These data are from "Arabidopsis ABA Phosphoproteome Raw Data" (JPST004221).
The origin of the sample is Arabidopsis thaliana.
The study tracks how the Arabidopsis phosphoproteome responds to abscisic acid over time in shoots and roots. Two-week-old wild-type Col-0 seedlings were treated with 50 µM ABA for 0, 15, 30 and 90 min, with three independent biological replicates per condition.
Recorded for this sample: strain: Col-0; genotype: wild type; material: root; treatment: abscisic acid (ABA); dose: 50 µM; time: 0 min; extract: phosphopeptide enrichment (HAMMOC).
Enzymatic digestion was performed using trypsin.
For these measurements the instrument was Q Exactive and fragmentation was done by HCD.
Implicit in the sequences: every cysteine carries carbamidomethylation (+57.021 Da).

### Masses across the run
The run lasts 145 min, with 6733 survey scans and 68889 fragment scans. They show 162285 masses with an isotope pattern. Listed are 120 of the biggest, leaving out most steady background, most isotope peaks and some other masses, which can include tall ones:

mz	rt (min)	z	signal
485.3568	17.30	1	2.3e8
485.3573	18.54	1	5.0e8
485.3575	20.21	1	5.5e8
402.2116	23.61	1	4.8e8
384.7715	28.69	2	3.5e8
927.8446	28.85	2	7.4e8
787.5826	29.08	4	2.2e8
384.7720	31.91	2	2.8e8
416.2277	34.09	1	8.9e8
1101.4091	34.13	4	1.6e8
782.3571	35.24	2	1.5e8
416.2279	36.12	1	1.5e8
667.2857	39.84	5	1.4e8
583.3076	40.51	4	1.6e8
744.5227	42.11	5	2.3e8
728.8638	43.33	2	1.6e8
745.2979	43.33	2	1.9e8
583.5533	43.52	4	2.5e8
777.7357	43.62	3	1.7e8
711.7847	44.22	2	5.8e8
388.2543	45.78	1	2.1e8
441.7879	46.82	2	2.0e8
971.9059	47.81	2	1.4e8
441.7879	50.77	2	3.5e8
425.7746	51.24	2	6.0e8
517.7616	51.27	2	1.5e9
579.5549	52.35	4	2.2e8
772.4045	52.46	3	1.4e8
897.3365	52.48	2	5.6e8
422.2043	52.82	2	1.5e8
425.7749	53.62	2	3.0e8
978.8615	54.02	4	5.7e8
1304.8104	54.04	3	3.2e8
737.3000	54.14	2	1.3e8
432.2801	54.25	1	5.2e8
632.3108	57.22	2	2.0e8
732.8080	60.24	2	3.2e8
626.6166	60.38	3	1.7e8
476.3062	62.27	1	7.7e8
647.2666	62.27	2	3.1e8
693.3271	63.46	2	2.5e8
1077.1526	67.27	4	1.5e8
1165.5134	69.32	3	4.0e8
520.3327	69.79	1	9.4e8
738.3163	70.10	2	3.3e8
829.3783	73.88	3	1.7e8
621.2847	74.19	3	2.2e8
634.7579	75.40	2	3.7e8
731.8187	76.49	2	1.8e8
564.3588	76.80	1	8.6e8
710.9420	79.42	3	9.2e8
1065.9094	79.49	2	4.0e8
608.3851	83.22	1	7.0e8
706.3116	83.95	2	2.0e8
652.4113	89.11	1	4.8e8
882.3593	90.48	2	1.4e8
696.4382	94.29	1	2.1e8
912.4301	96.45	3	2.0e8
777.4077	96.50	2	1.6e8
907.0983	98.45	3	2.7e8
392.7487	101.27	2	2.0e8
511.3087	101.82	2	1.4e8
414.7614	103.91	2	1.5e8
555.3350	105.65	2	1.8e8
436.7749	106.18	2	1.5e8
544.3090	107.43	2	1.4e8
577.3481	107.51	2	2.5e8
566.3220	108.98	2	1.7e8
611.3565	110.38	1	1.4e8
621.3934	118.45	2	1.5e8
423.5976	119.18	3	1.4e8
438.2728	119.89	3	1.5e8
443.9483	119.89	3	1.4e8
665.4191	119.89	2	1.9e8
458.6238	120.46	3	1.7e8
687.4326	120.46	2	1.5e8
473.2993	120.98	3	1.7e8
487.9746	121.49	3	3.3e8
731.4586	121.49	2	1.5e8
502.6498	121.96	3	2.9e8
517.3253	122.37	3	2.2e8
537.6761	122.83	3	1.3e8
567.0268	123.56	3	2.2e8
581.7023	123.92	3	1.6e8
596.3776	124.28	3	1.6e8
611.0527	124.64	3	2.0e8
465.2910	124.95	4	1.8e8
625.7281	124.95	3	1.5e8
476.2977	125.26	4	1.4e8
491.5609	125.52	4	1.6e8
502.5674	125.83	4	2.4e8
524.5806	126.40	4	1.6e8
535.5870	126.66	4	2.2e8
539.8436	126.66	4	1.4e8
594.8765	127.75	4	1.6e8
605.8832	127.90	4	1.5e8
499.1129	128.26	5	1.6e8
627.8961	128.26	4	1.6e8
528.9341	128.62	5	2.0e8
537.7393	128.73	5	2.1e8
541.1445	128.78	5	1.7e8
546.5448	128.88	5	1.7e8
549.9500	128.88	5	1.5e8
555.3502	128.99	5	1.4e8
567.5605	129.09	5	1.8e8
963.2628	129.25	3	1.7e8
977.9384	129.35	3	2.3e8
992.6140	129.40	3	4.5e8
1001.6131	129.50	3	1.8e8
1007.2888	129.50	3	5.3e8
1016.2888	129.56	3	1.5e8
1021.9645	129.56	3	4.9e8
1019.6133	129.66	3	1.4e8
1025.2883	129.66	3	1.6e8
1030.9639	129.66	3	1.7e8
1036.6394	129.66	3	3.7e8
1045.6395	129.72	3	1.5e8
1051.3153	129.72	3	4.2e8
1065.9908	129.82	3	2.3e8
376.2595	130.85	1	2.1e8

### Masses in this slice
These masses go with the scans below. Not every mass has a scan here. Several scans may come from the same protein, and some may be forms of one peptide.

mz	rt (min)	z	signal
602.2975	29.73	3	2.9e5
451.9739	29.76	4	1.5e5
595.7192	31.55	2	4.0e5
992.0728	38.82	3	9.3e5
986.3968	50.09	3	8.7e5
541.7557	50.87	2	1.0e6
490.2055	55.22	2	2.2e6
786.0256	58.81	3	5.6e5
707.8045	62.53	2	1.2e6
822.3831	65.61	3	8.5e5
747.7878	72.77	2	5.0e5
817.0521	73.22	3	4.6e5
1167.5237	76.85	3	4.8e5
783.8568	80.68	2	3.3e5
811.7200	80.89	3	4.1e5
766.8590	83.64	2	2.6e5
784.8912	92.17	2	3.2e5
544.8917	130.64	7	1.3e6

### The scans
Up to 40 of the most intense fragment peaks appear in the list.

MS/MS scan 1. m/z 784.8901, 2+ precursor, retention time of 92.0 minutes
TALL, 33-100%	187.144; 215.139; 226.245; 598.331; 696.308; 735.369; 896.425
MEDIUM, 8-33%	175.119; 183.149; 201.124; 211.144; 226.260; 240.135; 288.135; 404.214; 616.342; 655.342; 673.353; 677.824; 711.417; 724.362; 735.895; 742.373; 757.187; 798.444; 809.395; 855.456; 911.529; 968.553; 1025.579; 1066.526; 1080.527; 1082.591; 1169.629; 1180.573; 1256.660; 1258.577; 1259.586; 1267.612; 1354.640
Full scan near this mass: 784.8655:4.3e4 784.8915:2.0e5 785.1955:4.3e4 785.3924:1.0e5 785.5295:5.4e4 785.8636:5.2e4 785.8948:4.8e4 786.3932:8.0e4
Assignments: 175.119 = y1, 183.149 = internal IP-CO, 187.144 = a2, 201.124 = internal LS, 211.144 = internal IP, 215.139 = b2, 598.331 = y6-H3PO4, 655.342 = b8-H2O, 673.353 = b8, 677.824 = y14++, 696.308 = y6, 711.417 = y7-H3PO4, 735.895 = parent-H3PO4++, 742.373 = b9-H2O, 798.444 = y8-H3PO4, 809.395 = y7, 855.456 = b10-H2O, 896.425 = y8, 911.529 = y9-H3PO4, 968.553 = y10-H3PO4, 1025.579 = y11-H3PO4, 1066.526 = y10, 1082.591 = y12-H3PO4, 1169.629 = y13-H3PO4, 1180.573 = y12, 1256.660 = y14-H3PO4, 1267.612 = y13, 1354.640 = y14
Match: TLSSGGGLSIPSLGS[Phospho]R [moderate, 65%] / TLSSGGGLSIPS[Phospho]LGSR [very weak, 30%]
These differ only in where the modification sits.
From: NOT2/NOT3/NOT5 C-terminal domain-containing protein (AN1_LOCUS836, A0A654EIE3)

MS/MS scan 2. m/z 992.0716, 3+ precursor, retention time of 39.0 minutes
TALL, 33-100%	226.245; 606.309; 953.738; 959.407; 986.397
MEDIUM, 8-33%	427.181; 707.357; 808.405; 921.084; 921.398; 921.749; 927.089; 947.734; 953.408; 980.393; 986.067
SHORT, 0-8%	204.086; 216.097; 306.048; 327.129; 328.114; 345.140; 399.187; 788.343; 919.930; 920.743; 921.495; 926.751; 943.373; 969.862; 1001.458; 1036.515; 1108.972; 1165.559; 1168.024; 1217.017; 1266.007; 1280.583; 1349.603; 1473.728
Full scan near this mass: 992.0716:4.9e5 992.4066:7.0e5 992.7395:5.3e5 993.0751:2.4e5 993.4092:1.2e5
Assignments: 216.097 = b2, 327.129 = b3-H2O, 328.114 = b3-NH3, 345.140 = b3, 427.181 = b4-NH3, 606.309 = y6, 707.357 = y7, 788.343 = y14++, 808.405 = y8, 921.495 = y9, 959.407 = parent-H3PO4+++, 986.067 = parent-H2O+++, 986.397 = parent-NH3+++, 1036.515 = y10, 1108.972 = y20-H3PO4++, 1165.559 = y11, 1217.017 = y22-H3PO4++, 1266.007 = y22++, 1280.583 = y12, 1349.603 = y13-H3PO4
Match: QSEVSEAEEKS[Phospho]DKS[Phospho]DEDLTTPSTSSK [moderate, 70%] / QSEVS[Phospho]EAEEKSDKS[Phospho]DEDLTTPSTSSK [very weak, 25%]
These differ only in where the modification sits.
From: Myb-like domain-containing protein (AN1_LOCUS24277, A0A5S9Y9S8)

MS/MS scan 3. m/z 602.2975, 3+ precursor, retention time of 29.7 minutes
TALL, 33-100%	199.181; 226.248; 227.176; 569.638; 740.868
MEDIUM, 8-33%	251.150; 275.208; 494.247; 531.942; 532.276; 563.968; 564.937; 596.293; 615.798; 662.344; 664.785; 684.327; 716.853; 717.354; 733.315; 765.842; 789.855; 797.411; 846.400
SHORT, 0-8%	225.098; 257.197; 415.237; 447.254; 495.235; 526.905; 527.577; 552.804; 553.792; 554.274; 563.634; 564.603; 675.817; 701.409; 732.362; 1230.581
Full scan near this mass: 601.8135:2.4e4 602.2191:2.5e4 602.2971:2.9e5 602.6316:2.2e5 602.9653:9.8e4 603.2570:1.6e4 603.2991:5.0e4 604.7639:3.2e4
Assignments: 199.181 = a2, 225.098 = internal HS, 227.176 = b2, 251.150 = internal LH, 257.197 = y2-H2O, 275.208 = y2, 415.237 = b7++, 447.254 = y4, 526.905 = y13+++, 564.603 = y14+++, 564.937 = y14+++ isotope, 569.638 = parent-H3PO4+++, 596.293 = parent-H2O+++, 662.344 = y6, 664.785 = y11++, 684.327 = y12-H3PO4++, 701.409 = b6, 716.853 = b13-H3PO4++, 717.354 = b13-H3PO4++ isotope, 733.315 = y12++, 740.868 = y13-H3PO4++, 765.842 = b13++, 789.855 = y13++, 797.411 = y14-H3PO4++, 846.400 = y14++
Match: ILLHSHQS[Phospho]FSQGDKK [strong, 90%] / ILLHSHQSFS[Phospho]QGDKK [very weak, 5%]
These differ only in where the modification sits.
From: Jacalin-related lectin 3 (JAL3, F4HQX1)

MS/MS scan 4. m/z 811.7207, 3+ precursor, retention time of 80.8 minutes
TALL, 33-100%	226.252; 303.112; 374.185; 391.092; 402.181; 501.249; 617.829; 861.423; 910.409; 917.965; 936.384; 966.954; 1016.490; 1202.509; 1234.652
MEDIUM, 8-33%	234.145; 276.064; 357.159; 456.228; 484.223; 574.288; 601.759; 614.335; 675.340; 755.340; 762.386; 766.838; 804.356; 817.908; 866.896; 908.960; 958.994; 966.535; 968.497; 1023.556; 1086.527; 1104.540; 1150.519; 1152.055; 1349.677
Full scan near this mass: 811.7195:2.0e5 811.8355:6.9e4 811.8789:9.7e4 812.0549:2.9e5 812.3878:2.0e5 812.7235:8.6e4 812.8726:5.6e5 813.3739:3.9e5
Assignments: 303.112 = b3, 374.185 = a4, 402.181 = b4, 484.223 = b5-NH3, 501.249 = b5, 601.759 = y11++, 614.335 = b6, 766.838 = y14++, 817.908 = y16-H3PO4++, 861.423 = y17-H3PO4++, 866.896 = y16++, 910.409 = y17++, 917.965 = y18-H3PO4++, 966.954 = y18++, 1104.540 = y11-H3PO4, 1202.509 = y11
Match: MGNVVISSLDSKPGMS[Phospho]QSSSTLK [very weak, 35%] / MGNVVISSLDSKPGMSQS[Phospho]SSTLK [very weak, 25%] / MGNVVISSLDSKPGMSQSS[Phospho]STLK [very weak, 15%] / MGNVVISSLDSKPGMSQSSS[Phospho]TLK [very weak, 10%] / anything else [very weak, 15%]
These differ only in where the modification sits.
From: non-specific serine/threonine protein kinase (SRPK4, F4J982)

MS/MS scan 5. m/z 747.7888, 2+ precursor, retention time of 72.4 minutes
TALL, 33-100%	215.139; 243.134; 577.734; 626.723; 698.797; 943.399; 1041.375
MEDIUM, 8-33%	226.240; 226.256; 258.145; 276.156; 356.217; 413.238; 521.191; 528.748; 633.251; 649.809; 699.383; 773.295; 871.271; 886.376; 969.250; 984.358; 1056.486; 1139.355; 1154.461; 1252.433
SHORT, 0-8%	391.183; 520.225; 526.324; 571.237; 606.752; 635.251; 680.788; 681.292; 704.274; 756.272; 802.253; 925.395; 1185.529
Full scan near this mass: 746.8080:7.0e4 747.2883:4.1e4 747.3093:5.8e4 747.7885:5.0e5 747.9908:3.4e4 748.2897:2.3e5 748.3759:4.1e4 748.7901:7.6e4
Assignments: 215.139 = a2, 243.134 = b2, 258.145 = y2-H2O, 276.156 = y2, 356.217 = b3, 391.183 = y3, 413.238 = b4, 520.225 = y4, 521.191 = y9-H3PO4++, 526.324 = b5, 577.734 = y10-H3PO4++, 626.723 = y10++, 635.251 = y5, 698.797 = parent-H3PO4++, 704.274 = y6-H3PO4, 802.253 = y6, 871.271 = y7-H3PO4, 969.250 = y7, 984.358 = y8-H3PO4, 1041.375 = y9-H3PO4, 1139.355 = y9, 1154.461 = y10-H3PO4, 1252.433 = y10
Match: IELGLS[Phospho]S[Phospho]DEDEK [very strong, 99%]
From: TOM1-like protein 2 (TOL2, Q9LNC6)

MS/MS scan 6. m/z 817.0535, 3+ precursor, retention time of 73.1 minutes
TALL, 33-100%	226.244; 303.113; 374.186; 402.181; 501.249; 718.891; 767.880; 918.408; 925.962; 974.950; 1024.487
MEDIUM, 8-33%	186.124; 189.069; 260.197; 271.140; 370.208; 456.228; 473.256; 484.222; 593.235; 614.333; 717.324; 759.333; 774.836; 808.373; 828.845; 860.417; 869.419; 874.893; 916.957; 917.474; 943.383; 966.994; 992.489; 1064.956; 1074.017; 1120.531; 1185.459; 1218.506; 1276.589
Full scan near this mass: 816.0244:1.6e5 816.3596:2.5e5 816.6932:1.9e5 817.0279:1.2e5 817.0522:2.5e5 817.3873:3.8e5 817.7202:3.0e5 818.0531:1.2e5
Assignments: 189.069 = b2, 260.197 = y2, 271.140 = internal GNV, 303.113 = b3, 370.208 = internal GNVV, 374.186 = a4, 402.181 = b4, 473.256 = a5, 484.222 = b5-NH3, 501.249 = b5, 614.333 = b6, 717.324 = y13++, 774.836 = y14++, 869.419 = y17-H3PO4++, 874.893 = y16++, 918.408 = y17++, 925.962 = y18-H3PO4++, 974.950 = y18++, 992.489 = y19-CH4SO++, 1024.487 = y19++, 1074.017 = y20++, 1120.531 = y11-H3PO4, 1218.506 = y11
Match: MGNVVISSLDSKPGM[Oxidation]SQS[Phospho]SSTLK [very weak, 25%] / MGNVVISSLDSKPGM[Oxidation]SQSS[Phospho]STLK [very weak, 25%] / MGNVVISSLDSKPGM[Oxidation]S[Phospho]QSSSTLK [very weak, 20%] / MGNVVISSLDSKPGM[Oxidation]SQSSS[Phospho]TLK [very weak, 15%] / anything else [very weak, 15%]
These differ only in where the modification sits.
From: non-specific serine/threonine protein kinase (SRPK4, F4J982)

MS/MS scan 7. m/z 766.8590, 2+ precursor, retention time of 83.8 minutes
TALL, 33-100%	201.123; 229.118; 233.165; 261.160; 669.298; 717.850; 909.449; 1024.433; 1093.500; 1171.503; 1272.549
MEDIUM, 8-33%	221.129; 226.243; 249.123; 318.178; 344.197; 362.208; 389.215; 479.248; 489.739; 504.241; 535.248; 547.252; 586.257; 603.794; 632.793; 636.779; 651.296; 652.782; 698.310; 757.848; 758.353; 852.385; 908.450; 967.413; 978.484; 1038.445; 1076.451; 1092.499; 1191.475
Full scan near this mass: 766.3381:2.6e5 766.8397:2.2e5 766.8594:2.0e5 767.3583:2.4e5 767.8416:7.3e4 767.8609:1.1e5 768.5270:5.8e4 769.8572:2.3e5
Assignments: no assignments
Match: unidentified

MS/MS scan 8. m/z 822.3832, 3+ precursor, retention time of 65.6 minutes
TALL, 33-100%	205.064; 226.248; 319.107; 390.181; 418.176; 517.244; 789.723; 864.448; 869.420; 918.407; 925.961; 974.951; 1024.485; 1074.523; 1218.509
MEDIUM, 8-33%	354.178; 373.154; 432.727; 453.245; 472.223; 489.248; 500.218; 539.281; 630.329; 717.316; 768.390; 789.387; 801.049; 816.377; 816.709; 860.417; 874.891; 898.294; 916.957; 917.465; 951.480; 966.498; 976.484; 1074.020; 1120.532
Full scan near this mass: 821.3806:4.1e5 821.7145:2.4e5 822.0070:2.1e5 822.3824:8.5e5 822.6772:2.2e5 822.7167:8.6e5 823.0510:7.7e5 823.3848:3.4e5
Assignments: 205.064 = b2, 319.107 = b3, 354.178 = b4-CH4SO, 390.181 = a4, 418.176 = b4, 453.245 = b5-CH4SO, 489.248 = a5, 500.218 = b5-NH3, 517.244 = b5, 630.329 = b6, 717.316 = y13++, 789.723 = parent-H3PO4+++, 801.049 = parent-CH4SO+++, 816.377 = parent-H2O+++, 816.709 = parent-NH3+++, 869.420 = y17-H3PO4++, 874.891 = y16++, 918.407 = y17++, 925.961 = y18-H3PO4++, 974.951 = y18++, 1024.485 = y19++, 1074.020 = y20++, 1074.523 = y20++ isotope, 1120.532 = y11-H3PO4, 1218.509 = y11
Match: M[Oxidation]GNVVISSLDSKPGM[Oxidation]SQS[Phospho]SSTLK [very weak, 25%] / M[Oxidation]GNVVISSLDSKPGM[Oxidation]SQSS[Phospho]STLK [very weak, 25%] / M[Oxidation]GNVVISSLDSKPGM[Oxidation]SQSSS[Phospho]TLK [very weak, 15%] / M[Oxidation]GNVVISSLDSKPGM[Oxidation]S[Phospho]QSSSTLK [very weak, 15%] / anything else [very weak, 20%]
These differ only in where the modification sits.
From: non-specific serine/threonine protein kinase (SRPK4, F4J982), if the peptide is right

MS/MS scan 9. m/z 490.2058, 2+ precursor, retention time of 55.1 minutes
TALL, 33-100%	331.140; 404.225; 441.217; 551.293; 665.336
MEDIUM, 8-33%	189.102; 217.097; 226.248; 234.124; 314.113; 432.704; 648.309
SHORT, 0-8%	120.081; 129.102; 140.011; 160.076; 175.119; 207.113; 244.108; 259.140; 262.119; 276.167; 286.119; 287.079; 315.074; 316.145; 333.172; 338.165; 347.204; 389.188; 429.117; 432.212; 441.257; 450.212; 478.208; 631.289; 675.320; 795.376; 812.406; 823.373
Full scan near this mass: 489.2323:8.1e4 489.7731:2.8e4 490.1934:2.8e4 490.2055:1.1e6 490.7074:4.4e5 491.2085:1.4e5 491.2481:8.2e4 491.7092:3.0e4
Assignments: 120.081 = F immonium, 140.011 = a1, 175.119 = y1, 217.097 = b2-H3PO4, 234.124 = internal FN-CO, 259.140 = y2-NH3, 262.119 = internal FN, 276.167 = y2, 287.079 = a2, 315.074 = b2, 331.140 = b3-H3PO4, 333.172 = y6++, 347.204 = y3, 404.225 = y4, 429.117 = b3, 441.217 = parent-H3PO4++, 478.208 = b4-H3PO4, 551.293 = y5, 648.309 = y6-NH3, 665.336 = y6, 795.376 = y7-NH3, 812.406 = y7
Match: S[Phospho]FNFGATR [very strong, 99%]
From: J domain-containing protein (At3g57340, A0A384L618)

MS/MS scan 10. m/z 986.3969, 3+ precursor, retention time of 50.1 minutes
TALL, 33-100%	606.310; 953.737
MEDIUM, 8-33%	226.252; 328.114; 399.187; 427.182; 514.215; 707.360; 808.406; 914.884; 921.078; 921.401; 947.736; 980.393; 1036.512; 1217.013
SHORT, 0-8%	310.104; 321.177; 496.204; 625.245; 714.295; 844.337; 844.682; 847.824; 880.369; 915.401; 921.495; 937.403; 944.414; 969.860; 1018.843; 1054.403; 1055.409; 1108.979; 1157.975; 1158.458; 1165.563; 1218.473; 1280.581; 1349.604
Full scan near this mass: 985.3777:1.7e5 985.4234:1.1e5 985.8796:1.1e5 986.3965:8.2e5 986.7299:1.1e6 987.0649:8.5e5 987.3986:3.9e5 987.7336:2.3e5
Assignments: 310.104 = b3-H2O, 321.177 = y3, 328.114 = b3, 399.187 = a4, 427.182 = b4, 496.204 = b5-H2O, 514.215 = b5, 606.310 = y6, 625.245 = b6-H2O, 707.360 = y7, 714.295 = b7, 808.406 = y8, 847.824 = b15-H3PO4++, 880.369 = y16-H3PO4++, 921.495 = y9, 944.414 = y17-H3PO4++, 953.737 = parent-H3PO4+++, 969.860 = b17-H3PO4++, 980.393 = parent-H2O+++, 1018.843 = b17++, 1036.512 = y10, 1108.979 = y20-H3PO4++, 1157.975 = y20++, 1165.563 = y11, 1217.013 = y22-H3PO4++, 1280.581 = y12, 1349.604 = y13-H3PO4
Match: [Gln->pyro-Glu]-QSEVSEAEEKS[Phospho]DKS[Phospho]DEDLTTPSTSSK [very strong, 99%]
From: Myb-like domain-containing protein (AN1_LOCUS24277, A0A5S9Y9S8)

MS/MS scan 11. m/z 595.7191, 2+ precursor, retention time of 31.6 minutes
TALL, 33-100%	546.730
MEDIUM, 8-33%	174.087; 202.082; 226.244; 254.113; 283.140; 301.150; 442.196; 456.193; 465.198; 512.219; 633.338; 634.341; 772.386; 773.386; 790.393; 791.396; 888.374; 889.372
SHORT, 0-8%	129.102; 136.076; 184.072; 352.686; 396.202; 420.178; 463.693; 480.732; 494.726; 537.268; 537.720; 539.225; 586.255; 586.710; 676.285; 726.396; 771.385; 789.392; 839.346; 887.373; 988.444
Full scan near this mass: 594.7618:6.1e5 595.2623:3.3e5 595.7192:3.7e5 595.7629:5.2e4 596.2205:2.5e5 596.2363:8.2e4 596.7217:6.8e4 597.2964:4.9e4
Assignments: 136.076 = Y immonium, 254.113 = b3-H3PO4, 420.178 = y6++, 456.193 = b8-H3PO4++, 463.693 = y7++, 512.219 = y8++, 539.225 = y4, 546.730 = parent-H3PO4++, 586.710 = parent-H2O++, 676.285 = y5, 839.346 = y6
Match: S[Phospho]PSYHYGHY [very strong, 99%]
From: non-specific serine/threonine protein kinase (AXX17_At2g18940, A0A178VXI3)

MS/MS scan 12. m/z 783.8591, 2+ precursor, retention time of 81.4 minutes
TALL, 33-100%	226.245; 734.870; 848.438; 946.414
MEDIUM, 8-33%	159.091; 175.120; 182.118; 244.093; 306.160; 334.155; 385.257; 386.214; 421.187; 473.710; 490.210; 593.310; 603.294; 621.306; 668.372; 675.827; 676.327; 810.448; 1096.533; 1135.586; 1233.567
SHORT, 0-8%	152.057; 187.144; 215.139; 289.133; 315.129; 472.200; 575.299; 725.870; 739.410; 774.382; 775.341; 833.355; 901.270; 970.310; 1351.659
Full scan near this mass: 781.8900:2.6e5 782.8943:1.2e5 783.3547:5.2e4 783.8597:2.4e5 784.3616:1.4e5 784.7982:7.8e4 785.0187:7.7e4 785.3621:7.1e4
Assignments: 159.091 = W immonium, 175.120 = y1, 306.160 = a2, 334.155 = b2, 386.214 = y3, 421.187 = b3, 473.710 = y8++, 490.210 = b4-H2O, 593.310 = a5, 603.294 = b5-H2O, 621.306 = b5, 734.870 = parent-H3PO4++, 775.341 = parent-NH3++, 848.438 = y8-H3PO4, 946.414 = y8, 1135.586 = y11-H3PO4, 1233.567 = y11
Match: WFSSIPGPT[Phospho]QPNR [strong, 90%]
From: Non-specific phospholipase C6 (NPC6, Q8H965)

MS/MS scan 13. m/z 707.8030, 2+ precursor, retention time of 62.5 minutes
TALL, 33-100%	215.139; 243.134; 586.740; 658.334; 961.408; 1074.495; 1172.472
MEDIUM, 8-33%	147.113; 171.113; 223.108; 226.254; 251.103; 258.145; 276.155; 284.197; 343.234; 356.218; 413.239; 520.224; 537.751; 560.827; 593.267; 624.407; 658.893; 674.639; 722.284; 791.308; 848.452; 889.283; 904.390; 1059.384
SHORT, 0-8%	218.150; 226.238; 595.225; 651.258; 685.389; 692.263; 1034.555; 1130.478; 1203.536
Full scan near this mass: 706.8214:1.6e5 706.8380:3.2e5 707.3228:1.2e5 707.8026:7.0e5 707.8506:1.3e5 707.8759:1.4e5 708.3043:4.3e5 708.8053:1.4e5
Compared with scan 5, the neutral mass is about 79.97 Da lighter. The peaks in common include that scan's b2, b3, b4, y2 and y4. Moved by the same mass, divided by the ion's charge: scan 5's y6 to 722.284, y7 to 889.283, y9 to 1059.384, y10 to 1172.472, y10++ to 586.740.
Assignments: 147.113 = y1, 171.113 = internal LG, 215.139 = a2, 243.134 = b2, 258.145 = y2-H2O, 276.155 = y2, 284.197 = internal LGL, 356.218 = b3, 413.239 = b4, 520.224 = y4, 537.751 = y10-H3PO4++, 586.740 = y10++, 651.258 = y11++, 722.284 = y6, 791.308 = y7-H3PO4, 889.283 = y7, 904.390 = y8-H3PO4, 961.408 = y9-H3PO4, 1059.384 = y9, 1074.495 = y10-H3PO4, 1172.472 = y10, 1203.536 = y11-H3PO4
Match: IELGLS[Phospho]SDEDEK [strong, 95%]
From: TOM1-like protein 2 (TOL2, Q9LNC6)

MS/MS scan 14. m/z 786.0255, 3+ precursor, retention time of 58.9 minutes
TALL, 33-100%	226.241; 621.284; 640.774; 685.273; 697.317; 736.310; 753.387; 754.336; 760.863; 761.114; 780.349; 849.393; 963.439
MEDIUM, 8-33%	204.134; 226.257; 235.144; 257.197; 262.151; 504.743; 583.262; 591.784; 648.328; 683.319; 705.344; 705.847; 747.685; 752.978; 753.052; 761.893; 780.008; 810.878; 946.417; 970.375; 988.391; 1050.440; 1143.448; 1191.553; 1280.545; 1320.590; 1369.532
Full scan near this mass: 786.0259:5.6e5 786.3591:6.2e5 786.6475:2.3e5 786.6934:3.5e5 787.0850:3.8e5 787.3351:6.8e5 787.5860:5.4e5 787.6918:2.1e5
Assignments: 204.134 = y2, 257.197 = b2, 583.262 = b10++, 591.784 = b11-H3PO4++, 621.284 = y6, 640.774 = b11++, 648.328 = b12-H3PO4++, 697.317 = b12++, 705.344 = b13-H3PO4++, 705.847 = b13-H3PO4++ isotope, 736.310 = y7, 754.336 = b13++, 761.893 = b14-H3PO4++, 780.349 = parent-NH3+++, 810.878 = b14++, 849.393 = y8, 946.417 = y9-NH3, 963.439 = y9, 1050.440 = y19++, 1191.553 = y11, 1280.545 = b11, 1320.590 = y12
Match: KKPSVDS[Phospho]DVEDINLDSTNDGK [weak, 50%] / KKPS[Phospho]VDSDVEDINLDSTNDGK [very weak, 35%]
These differ only in where the modification sits.
From: Myb-like domain-containing protein (AN1_LOCUS24277, A0A5S9Y9S8)

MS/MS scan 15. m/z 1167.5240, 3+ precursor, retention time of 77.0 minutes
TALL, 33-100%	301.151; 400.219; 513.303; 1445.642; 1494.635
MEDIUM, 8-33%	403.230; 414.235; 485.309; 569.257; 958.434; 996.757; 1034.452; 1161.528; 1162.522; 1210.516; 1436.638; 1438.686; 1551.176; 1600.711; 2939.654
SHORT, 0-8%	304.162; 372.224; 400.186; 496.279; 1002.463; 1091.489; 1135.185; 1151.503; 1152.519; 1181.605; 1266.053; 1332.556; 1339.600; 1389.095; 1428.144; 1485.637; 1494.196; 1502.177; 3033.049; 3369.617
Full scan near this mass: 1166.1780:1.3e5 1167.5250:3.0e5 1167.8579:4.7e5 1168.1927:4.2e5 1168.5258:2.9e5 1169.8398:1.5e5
Assignments: 301.151 = b3, 304.162 = y2, 372.224 = a4, 400.219 = b4, 403.230 = y3, 485.309 = a5, 496.279 = b5-NH3, 513.303 = b5, 569.257 = internal PDLNE, 1161.528 = parent-H2O+++, 1181.605 = y10, 1210.516 = y21++, 1339.600 = y24-H3PO4++, 1445.642 = y26-H3PO4++, 1485.637 = y26-H2O++, 1494.635 = y26++, 1502.177 = y27-H3PO4++, 1551.176 = y27++, 1600.711 = y28++
Match: SNVVIPDLNEPTSS[Phospho]GNNEDQETGQQHQVVER [very weak, 35%] / SNVVIPDLNEPTS[Phospho]SGNNEDQETGQQHQVVER [very weak, 35%] / SNVVIPDLNEPT[Phospho]SSGNNEDQETGQQHQVVER [very weak, 15%]
These differ only in where the modification sits.
From: Protein TIFY 11B (TIFY11B, Q9C9E3)

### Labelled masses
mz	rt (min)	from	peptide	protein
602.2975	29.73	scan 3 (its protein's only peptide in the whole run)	ILLHSHQS[Phospho]FSQGDKK (site uncertain)	JAL3 (rests on one peptide)
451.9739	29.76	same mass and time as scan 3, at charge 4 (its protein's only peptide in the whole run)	ILLHSHQS[Phospho]FSQGDKK (site uncertain)	JAL3 (rests on one peptide)
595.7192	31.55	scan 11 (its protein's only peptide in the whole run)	S[Phospho]PSYHYGHY	non-specific serine/threonine protein kinase (A0A178VXI3) (rests on one peptide)
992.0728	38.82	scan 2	QSEVSEAEEKS[Phospho]DKS[Phospho]DEDLTTPSTSSK (site uncertain)	Myb-like domain-containing protein (A0A5S9Y9S8)
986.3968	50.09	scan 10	[Gln->pyro-Glu]-QSEVSEAEEKS[Phospho]DKS[Phospho]DEDLTTPSTSSK	Myb-like domain-containing protein (A0A5S9Y9S8)
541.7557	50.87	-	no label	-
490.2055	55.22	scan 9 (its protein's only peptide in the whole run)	S[Phospho]FNFGATR	J domain-containing protein (A0A384L618) (rests on one peptide)
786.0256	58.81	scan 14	KKPSVDS[Phospho]DVEDINLDSTNDGK (site uncertain)	Myb-like domain-containing protein (A0A5S9Y9S8)
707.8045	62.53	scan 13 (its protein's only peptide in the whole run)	IELGLS[Phospho]SDEDEK	TOL2 (rests on one peptide)
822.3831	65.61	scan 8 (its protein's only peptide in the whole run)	M[Oxidation]GNVVISSLDSKPGM[Oxidation]SQS[Phospho]SSTLK (only a guess)	SRPK4, if the peptide is right (rests on one peptide)
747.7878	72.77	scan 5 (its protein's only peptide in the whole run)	IELGLS[Phospho]S[Phospho]DEDEK	TOL2 (rests on one peptide)
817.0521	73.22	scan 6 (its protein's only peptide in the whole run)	MGNVVISSLDSKPGM[Oxidation]SQS[Phospho]SSTLK (site uncertain)	SRPK4 (rests on one peptide)
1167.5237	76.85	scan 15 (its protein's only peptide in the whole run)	SNVVIPDLNEPTSS[Phospho]GNNEDQETGQQHQVVER (site uncertain)	TIFY11B (rests on one peptide)
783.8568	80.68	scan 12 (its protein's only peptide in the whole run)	WFSSIPGPT[Phospho]QPNR	NPC6 (rests on one peptide)
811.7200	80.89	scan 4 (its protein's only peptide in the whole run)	MGNVVISSLDSKPGMS[Phospho]QSSSTLK (site uncertain)	SRPK4 (rests on one peptide)
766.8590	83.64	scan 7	no label	-
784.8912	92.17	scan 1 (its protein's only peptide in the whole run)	TLSSGGGLSIPSLGS[Phospho]R (site uncertain)	NOT2/NOT3/NOT5 C-terminal domain-containing protein (A0A654EIE3) (rests on one peptide)
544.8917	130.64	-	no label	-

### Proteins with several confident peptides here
- Scans 2, 10 and 14: 2 peptides of Myb-like domain-containing protein (AN1_LOCUS24277, A0A5S9Y9S8). These scans cover residues 192-212 and 249-274 of its 589 residues.